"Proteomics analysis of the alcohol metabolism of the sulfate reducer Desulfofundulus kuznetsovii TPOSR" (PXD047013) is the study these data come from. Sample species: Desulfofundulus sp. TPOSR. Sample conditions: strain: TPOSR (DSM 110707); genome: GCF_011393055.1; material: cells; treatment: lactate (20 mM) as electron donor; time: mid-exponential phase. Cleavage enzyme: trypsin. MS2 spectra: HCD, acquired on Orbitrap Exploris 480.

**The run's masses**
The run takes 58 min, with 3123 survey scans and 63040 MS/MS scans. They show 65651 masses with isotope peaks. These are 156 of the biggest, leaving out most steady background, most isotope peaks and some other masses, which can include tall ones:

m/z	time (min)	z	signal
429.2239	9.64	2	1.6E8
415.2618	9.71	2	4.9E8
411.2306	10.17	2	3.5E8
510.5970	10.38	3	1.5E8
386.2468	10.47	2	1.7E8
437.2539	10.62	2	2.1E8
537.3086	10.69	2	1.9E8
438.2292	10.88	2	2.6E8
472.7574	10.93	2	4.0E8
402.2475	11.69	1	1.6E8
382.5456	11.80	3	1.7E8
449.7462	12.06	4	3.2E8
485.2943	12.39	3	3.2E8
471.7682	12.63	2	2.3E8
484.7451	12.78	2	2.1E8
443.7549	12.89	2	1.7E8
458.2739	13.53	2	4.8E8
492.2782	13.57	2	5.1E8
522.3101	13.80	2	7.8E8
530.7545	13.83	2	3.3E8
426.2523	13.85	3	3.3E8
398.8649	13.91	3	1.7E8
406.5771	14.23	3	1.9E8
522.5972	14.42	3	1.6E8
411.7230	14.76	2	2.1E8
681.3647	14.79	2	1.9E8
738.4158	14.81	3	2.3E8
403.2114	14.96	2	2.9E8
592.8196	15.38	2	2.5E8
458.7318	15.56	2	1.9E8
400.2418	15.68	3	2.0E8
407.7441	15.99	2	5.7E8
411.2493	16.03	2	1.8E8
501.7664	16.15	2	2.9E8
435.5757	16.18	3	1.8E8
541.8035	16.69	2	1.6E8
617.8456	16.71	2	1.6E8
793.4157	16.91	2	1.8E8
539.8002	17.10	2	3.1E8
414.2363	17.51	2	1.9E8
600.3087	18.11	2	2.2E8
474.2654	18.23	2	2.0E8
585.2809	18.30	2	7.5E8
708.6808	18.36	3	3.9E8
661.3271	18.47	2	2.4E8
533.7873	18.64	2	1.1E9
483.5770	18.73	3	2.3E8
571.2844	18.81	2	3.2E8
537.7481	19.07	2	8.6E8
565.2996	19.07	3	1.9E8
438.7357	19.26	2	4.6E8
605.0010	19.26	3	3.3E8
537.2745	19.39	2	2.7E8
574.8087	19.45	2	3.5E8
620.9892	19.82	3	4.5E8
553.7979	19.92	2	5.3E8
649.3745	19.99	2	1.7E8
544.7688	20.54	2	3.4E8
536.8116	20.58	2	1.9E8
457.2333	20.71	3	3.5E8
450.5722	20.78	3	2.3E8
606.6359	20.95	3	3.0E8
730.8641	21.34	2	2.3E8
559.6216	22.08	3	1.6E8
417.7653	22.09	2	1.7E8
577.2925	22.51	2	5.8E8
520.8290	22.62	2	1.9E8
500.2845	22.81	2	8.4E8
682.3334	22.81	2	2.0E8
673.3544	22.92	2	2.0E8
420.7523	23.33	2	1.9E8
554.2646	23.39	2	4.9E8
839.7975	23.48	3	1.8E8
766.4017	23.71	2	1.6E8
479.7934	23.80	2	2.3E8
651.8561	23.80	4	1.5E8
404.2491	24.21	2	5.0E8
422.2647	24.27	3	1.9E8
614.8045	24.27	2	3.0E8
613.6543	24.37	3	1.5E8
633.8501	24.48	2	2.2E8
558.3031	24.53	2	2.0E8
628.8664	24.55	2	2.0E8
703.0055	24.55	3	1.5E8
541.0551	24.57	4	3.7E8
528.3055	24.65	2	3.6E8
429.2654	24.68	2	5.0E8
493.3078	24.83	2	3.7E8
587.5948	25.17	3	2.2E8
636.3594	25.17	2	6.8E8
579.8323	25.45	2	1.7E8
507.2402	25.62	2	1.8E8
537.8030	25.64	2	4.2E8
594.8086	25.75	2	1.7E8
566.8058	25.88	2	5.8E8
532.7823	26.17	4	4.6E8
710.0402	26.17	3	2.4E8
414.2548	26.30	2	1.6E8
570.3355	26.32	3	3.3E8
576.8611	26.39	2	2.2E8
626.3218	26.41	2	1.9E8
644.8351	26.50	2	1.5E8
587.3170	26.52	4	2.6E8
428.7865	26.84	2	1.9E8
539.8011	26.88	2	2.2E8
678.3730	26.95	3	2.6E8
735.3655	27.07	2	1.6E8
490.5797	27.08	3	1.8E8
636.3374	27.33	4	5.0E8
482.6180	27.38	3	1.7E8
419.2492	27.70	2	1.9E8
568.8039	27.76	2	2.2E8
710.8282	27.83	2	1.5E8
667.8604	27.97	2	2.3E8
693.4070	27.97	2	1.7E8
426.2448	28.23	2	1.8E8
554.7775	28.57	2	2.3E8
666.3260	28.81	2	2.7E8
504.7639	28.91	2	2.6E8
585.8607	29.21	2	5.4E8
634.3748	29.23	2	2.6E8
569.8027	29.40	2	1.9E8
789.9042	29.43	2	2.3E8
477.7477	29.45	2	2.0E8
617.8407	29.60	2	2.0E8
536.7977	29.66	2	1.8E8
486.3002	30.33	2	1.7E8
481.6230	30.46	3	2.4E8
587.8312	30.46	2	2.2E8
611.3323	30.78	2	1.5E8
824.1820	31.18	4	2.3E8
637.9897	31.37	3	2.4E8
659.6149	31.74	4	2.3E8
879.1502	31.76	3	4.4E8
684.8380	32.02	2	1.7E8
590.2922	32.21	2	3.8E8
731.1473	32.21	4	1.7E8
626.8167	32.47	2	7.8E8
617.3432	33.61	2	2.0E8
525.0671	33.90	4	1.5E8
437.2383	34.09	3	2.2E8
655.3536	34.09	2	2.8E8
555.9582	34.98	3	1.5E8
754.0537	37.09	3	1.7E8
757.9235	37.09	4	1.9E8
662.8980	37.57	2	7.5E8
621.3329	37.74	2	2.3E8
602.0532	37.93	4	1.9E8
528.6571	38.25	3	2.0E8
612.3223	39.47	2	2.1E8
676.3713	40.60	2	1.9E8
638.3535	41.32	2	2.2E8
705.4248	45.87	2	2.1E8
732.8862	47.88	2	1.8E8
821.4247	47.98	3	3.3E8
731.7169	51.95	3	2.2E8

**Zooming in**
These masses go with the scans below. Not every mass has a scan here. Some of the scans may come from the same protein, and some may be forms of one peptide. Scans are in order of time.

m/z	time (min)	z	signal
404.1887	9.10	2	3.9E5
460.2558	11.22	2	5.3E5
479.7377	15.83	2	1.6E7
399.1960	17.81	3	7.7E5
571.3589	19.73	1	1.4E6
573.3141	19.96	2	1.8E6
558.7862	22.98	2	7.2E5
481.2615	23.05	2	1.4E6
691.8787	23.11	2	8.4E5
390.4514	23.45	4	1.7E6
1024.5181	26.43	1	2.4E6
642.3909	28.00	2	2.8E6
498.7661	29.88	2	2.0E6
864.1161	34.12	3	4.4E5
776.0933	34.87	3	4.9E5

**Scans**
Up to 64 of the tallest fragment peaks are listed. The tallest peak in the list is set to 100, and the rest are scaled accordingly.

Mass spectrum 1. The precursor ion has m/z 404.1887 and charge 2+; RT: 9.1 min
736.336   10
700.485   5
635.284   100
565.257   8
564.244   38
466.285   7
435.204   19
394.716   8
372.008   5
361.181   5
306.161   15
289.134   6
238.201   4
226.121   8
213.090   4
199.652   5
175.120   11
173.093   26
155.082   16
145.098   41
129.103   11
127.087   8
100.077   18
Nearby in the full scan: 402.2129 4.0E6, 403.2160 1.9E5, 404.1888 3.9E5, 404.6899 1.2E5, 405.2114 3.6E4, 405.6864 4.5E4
Labelled peaks: nothing assigned
Putative peptide: no peptide assigned

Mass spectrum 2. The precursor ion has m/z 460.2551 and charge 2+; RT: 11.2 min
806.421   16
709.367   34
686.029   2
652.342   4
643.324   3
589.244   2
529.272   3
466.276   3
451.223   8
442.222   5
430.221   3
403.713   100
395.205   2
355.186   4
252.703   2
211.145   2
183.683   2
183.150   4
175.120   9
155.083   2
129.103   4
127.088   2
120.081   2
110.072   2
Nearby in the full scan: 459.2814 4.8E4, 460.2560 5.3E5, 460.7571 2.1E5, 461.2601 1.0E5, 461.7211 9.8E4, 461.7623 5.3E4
Labelled peaks: internal PG-CO (127.088), internal PG (155.083), y1 (175.120), a2 (183.150), b2 (211.145), y6++ (355.186), y7-NH3++ (395.205), y7++ (403.713), y3 (466.276), y5 (652.342), y6 (709.367), y7 (806.421)
Putative peptide: LPGGEYKR
Estimated confidence: very high, 99%

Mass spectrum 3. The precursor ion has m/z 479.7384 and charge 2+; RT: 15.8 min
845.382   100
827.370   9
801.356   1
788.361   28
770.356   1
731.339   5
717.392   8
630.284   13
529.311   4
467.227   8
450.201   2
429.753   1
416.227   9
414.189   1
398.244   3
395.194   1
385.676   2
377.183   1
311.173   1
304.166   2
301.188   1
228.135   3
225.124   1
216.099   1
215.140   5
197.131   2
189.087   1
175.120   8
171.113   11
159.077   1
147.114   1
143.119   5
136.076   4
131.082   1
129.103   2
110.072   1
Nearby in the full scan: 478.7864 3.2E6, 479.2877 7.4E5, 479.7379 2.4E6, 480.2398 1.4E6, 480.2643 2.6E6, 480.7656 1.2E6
Labelled peaks: internal GT-CO (131.082), imm. Y (136.076), a2 (143.119), internal GT (159.077), b2 (171.113), y1 (175.120), internal GGT (216.099), b3 (228.135), y2 (304.166), b4-H2O (311.173), y6-H2O++ (385.676), y7-H2O++ (414.189), y3-NH3 (450.201), y3 (467.227), y5 (731.339), y6-H2O (770.356), y6 (788.361), y7-H2O (827.370), y7 (845.382)
Putative peptide: IGGTYYER
Estimated confidence: very high, 99%

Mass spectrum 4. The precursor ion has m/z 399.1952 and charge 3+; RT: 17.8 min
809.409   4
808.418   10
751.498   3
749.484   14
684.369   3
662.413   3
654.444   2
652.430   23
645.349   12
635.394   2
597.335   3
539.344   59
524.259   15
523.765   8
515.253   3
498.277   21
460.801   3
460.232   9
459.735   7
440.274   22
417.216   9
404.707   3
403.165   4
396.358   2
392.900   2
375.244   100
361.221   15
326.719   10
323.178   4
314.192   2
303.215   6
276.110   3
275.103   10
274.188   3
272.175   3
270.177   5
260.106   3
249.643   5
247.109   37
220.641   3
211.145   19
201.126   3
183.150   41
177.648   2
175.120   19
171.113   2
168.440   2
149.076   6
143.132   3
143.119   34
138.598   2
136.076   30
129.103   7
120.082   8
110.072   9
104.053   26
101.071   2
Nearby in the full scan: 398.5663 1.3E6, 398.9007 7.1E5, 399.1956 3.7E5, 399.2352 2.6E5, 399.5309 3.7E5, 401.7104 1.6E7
Labelled peaks: imm. Q (101.071), imm. M (104.053), imm. H (110.072), imm. F (120.082), imm. Y (136.076), y1 (175.120), y4++ (249.643), b2 (260.106), y2 (274.188), y5++ (323.178), y3 (361.221), y6++ (404.707), y7-H2O++ (459.735), y4 (498.277), y8-H2O++ (523.765), y8-NH3++ (524.259), y5 (645.349), y6 (808.418)
Putative peptide: MQQYFHSVR
Estimated confidence: very high, 99%

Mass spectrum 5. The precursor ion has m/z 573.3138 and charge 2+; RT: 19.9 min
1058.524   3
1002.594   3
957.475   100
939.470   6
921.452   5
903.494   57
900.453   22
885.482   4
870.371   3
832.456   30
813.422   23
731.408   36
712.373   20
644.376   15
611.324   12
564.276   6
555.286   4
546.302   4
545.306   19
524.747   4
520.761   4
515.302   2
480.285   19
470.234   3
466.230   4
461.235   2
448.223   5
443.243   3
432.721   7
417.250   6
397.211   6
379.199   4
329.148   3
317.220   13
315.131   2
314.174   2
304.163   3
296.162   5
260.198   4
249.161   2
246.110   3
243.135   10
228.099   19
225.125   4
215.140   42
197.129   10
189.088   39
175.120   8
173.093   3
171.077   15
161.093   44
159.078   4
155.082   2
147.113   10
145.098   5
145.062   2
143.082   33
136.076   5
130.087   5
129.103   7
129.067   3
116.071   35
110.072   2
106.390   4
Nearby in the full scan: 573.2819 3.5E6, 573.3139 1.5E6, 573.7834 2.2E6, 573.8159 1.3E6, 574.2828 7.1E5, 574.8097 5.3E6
Labelled peaks: y1 (175.120), a2 (215.140), b2-H2O (225.125), b2 (243.135), b3-H2O (296.162), y2 (304.163), b3 (314.174), b4-H2O (397.211), y3 (417.250), y8-H2O++ (443.243), y4 (545.306), y5 (644.376), y6 (731.408), y7 (832.456), y8-H2O (885.482), y8 (903.494)
Putative peptide: EIATSVQIER
Estimated confidence: very high, 99%

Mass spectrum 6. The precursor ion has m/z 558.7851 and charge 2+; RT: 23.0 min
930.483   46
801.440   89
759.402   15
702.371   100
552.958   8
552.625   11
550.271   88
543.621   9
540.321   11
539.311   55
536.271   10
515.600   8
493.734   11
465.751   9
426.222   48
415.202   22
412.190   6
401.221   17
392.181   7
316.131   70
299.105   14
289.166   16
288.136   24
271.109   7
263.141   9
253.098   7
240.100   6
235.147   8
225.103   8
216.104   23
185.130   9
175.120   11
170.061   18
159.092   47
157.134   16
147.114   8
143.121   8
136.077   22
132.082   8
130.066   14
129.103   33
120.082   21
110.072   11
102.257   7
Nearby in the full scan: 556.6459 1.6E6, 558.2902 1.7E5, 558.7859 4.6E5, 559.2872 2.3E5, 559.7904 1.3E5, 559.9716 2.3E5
Labelled peaks: imm. H (110.072), imm. Y (136.077), imm. W (159.092), y1 (175.120), internal VY-CO (235.147), internal VY (263.141), a2 (288.136), y3 (289.166), b2 (316.131), internal EVY (392.181), y7++ (401.221), b3 (415.202), y4 (426.222), y8++ (465.751), y5 (539.311), precursor-NH3++ (550.271), y6 (702.371), y7 (801.440), y8 (930.483)
Putative peptide: WEVYIHGGR
Estimated confidence: very high, 99%

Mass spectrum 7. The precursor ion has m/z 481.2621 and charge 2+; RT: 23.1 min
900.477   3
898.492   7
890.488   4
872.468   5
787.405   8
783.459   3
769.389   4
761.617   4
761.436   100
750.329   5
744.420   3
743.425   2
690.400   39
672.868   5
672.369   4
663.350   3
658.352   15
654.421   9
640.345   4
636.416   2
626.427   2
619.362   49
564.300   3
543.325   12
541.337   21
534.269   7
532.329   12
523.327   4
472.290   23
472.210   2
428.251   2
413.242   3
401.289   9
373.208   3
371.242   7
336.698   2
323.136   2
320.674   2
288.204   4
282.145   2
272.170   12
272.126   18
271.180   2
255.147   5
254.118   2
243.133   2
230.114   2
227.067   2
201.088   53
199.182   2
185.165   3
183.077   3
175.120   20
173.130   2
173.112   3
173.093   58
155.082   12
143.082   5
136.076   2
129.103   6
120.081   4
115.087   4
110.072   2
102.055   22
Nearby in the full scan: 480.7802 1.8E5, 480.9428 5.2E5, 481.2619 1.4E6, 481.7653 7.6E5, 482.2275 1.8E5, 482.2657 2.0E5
Labelled peaks: imm. E (102.055), internal AA-CO (115.087), internal AA (143.082), a2 (173.093), y1 (175.120), b2-H2O (183.077), b2 (201.088), b3-H2O (254.118), y2-NH3 (271.180), b3 (272.126), y2 (288.204), y3 (401.289), y5 (619.362), y6 (690.400), y7 (761.436), b8-H2O (769.389), b8 (787.405), y8-H2O (872.468), y8 (890.488)
Putative peptide: AEAAAM[Oxidation]LLR
Estimated confidence: very high, 99%
Probably mixed in: KPTTILEDATVPR (3+), giving y3 (371.242), b4 (428.251), y4 (472.290), b5 (541.337), y5 (543.325), b6 (654.421), y6 (658.352), b7 (783.459), b8 (898.492), y8 (900.477)

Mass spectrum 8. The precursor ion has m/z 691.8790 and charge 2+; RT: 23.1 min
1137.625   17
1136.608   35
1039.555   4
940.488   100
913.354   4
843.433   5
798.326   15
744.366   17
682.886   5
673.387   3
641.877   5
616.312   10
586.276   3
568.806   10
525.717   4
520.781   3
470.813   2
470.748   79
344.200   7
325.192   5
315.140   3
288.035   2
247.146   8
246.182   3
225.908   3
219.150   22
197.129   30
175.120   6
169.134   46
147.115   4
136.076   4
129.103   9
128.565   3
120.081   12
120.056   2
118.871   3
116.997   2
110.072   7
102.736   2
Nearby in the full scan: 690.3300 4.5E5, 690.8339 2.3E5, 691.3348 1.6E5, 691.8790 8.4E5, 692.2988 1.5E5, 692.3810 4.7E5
Labelled peaks: imm. F (120.081), internal VP-CO (169.134), y1 (175.120), internal VP (197.129), a2 (219.150), b2 (247.146), b3 (344.200), y9++ (470.748), y11++ (568.806), y6 (616.312), y7 (744.366), y8 (843.433), y9 (940.488), y10 (1039.555), y11 (1136.608)
Putative peptide: FVPVPVQGESAPR
Estimated confidence: very high, 99%

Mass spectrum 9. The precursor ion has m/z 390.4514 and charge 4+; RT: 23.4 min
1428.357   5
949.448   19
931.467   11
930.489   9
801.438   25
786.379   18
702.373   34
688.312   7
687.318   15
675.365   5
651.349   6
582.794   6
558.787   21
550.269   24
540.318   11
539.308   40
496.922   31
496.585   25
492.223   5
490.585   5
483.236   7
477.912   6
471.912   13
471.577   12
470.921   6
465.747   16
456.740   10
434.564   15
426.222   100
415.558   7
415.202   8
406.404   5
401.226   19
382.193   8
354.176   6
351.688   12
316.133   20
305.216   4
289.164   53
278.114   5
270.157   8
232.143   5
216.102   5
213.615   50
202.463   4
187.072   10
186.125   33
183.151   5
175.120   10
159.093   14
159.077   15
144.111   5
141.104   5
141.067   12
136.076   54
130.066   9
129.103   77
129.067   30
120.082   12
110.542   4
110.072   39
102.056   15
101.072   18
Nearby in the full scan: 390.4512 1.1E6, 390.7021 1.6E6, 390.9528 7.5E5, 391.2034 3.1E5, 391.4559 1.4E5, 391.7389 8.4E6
Against scan 6, this peptide measures about 442.22 Da heavier. Recurring here: that scan's y3, y4, y5, y6, y7, y7++, y8 and y8++.
Labelled peaks: a2 (101.072), imm. E (102.056), imm. H (110.072), b2 (129.067), imm. Y (136.076), internal GE-CO (159.077), imm. W (159.093), y1 (175.120), internal GK (186.125), internal GE (187.072), y4++ (213.615), y2 (232.143), y5++ (270.157), y3 (289.164), internal WE (316.133), y6++ (351.688), y7++ (401.226), internal WEV (415.202), y10+++ (415.558), y4 (426.222), y11+++ (434.564), y8-H2O++ (456.740), y8++ (465.747), y13+++ (496.585), y13+++ M+1 (496.922), y5 (539.308), y9-NH3++ (550.269), y9++ (558.787), y11++ (651.349), y6 (702.373), y7 (801.438), y8 (930.489)
Putative peptide: AGEGKWEVYIHGGR
Estimated confidence: very high, 99%

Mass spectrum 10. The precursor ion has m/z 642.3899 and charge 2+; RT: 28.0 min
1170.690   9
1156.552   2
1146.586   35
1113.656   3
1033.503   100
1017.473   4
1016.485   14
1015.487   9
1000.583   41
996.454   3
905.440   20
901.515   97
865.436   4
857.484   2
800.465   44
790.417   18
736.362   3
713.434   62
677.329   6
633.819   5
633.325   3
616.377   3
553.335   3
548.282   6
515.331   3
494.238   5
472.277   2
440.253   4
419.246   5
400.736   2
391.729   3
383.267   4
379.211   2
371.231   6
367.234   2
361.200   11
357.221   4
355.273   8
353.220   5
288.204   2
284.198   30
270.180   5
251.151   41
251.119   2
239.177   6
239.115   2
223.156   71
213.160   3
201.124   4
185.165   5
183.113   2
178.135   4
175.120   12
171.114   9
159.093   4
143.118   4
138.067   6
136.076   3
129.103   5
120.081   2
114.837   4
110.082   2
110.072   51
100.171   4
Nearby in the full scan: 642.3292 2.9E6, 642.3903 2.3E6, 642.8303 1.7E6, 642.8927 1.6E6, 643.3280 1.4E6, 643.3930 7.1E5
Labelled peaks: a2 (143.118), b2 (171.114), y1 (175.120), internal GIV (270.180), b3 (284.198), y2 (288.204), a4 (355.273), y7++ (357.221), internal GIVT (371.231), b4 (383.267), y8-H2O++ (391.729), y8++ (400.736), y5 (515.331), b6-H2O (553.335), y6 (616.377), y7 (713.434), y8 (800.465), y9 (901.515), y10 (1000.583), y11 (1113.656), y12 (1170.690)
Putative peptide: IGIVTSPTGAVLR
Estimated confidence: very high, 99%
Probably mixed in: HIQDLEEMIR (2+), giving b2 (251.151), b3 (379.211), y3 (419.246), b4 (494.238), y5 (677.329), b6 (736.362), y6 (790.417), y7 (905.440), b8 (996.454), y8 (1033.503), y9 (1146.586)

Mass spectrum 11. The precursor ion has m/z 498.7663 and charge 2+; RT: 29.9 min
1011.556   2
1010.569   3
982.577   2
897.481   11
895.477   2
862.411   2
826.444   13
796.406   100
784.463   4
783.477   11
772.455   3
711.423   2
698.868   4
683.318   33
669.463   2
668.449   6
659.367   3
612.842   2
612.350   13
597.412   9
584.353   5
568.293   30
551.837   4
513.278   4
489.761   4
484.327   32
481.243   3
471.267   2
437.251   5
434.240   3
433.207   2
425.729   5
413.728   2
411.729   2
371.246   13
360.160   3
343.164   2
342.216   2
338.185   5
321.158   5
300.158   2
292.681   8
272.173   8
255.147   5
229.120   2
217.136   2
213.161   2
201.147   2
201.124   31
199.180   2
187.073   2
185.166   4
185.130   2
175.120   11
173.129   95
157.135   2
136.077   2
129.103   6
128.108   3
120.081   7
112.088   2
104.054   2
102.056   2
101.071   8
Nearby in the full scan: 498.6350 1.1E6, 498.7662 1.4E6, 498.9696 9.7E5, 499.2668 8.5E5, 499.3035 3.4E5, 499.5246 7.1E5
Labelled peaks: imm. M (104.054), imm. R-NH3 (112.088), imm. Y (136.077), a2 (173.129), y1 (175.120), internal VL-CO (185.166), b2 (201.124), internal VL (213.161), internal LD (229.120), y2-NH3 (321.158), y2 (338.185), internal LDM (360.160), y3 (437.251), precursor-H2O++ (489.761), y4 (568.293), y5 (683.318), y6 (796.406), y7 (895.477)
Putative peptide: TVLDMVYR
Estimated confidence: very high, 99%

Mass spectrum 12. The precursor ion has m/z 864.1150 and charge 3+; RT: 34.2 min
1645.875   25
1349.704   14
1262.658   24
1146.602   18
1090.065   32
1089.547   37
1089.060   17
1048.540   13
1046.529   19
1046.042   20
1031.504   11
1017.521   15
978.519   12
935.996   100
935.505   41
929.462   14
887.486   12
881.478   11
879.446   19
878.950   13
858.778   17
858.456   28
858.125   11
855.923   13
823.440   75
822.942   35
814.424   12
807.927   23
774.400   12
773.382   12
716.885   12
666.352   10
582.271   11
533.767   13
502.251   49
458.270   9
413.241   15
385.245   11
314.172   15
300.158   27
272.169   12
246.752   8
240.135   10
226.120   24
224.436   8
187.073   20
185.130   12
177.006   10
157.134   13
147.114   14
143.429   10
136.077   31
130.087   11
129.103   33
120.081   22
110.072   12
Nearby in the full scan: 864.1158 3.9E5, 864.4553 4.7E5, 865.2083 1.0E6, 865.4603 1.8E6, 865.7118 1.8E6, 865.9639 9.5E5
Labelled peaks: imm. F (120.081), imm. Y (136.077), b2 (187.073), b3 (300.158), a4 (385.245), b4 (413.241), y4 (458.270), y13++ (716.885), y7 (773.382), y14++ (774.400), y15-NH3++ (814.424), y15++ (822.942), precursor-H2O+++ (858.125), precursor-H2O+++ M+1 (858.456), y16-NH3++ (878.950), y16-NH3++ M+1 (879.446), b18-NH3++ (929.462), y17++ (935.996), y18++ (1017.521), y9-NH3 (1031.504), y19++ (1046.042), y9 (1048.540), y20++ (1089.547)
Putative peptide: EGLISGYPQ[Deamidated]PDGTLIFKGEEPVSR
Estimated confidence: high, 85%
Other possibilities: EGLISGYPQPDGTLIFKGEEPVSR isolated at M+1 - very low, 5%

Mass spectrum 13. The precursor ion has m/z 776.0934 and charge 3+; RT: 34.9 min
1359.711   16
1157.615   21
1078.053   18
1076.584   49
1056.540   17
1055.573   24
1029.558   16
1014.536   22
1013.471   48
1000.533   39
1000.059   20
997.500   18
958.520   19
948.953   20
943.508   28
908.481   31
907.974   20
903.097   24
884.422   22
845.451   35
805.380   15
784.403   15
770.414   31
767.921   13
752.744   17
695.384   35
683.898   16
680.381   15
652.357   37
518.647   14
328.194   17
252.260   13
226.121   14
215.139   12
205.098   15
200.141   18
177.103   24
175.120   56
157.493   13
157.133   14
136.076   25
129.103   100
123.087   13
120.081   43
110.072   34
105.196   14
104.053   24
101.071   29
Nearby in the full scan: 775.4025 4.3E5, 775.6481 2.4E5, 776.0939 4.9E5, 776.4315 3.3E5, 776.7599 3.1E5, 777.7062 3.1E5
Labelled peaks: imm. Q (101.071), imm. M (104.053), y1 (175.120), b2 (200.141), b3 (328.194), precursor-NH3+++ (770.414), y8 (845.451), y17++ (907.974), y17++ M+1 (908.481), y18++ (943.508), y9 (958.520), y10 (1029.558), y20-NH3++ (1055.573), b21++ (1076.584), y11 (1157.615), y13 (1359.711)
Putative peptide: AKQLAQDLVAMQALGEKDLAGR
Estimated confidence: high, 90%

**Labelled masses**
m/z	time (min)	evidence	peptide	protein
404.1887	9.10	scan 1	unknown	-
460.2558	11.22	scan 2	LPGGEYKR	birA
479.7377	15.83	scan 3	IGGTYYER	Probable membrane transporter protein (A0A1M6B285)
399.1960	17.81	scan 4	MQQYFHSVR	Iron only hydrogenase large subunit, C-terminal domain (A0A1M6EN10)
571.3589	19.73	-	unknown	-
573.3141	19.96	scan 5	EIATSVQIER	birA
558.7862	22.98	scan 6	WEVYIHGGR	hisF
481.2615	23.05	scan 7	AEAAAM[Oxidation]LLR	SLH domain-containing protein (A0A6N7IPE9)
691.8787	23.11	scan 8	FVPVPVQGESAPR	xseA
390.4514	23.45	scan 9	AGEGKWEVYIHGGR	hisF
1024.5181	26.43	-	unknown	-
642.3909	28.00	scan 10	IGIVTSPTGAVLR	xseA
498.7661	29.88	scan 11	TVLDMVYR	hisF
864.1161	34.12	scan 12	EGLISGYPQ[Deamidated]PDGTLIFKGEEPVSR	SLH domain-containing protein (A0A6N7IPE9)
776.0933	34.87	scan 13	AKQLAQDLVAMQALGEKDLAGR	SLH domain-containing protein (A0A6N7IPE9)

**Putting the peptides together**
- Scans 2 and 5: 2 peptides of Bifunctional ligase/repressor BirA (birA, A0A1M6JX15, Desulfofundulus thermosubterraneus). These scans cover residues 224-233 and 306-313 of its 324 residues.
- Scans 6, 9 and 11: 3 peptides of Imidazole glycerol phosphate synthase subunit HisF (hisF, A0A1M6IUI9, Desulfofundulus thermosubterraneus). These scans cover residues 61-68 and 134-147 of its 254 residues.
- Scans 7, 12 and 13: 3 peptides of SLH domain-containing protein (GFC01_06525, A0A6N7IPE9, Desulfofundulus thermobenzoicus). These scans cover residues 109-130, 437-460 and 525-533 of its 538 residues.
- Scans 8 and 10: 2 peptides of Exodeoxyribonuclease 7 large subunit (xseA, A0A1M6I5I7, Desulfofundulus thermosubterraneus). These scans cover residues 139-151 and 168-180 of its 402 residues.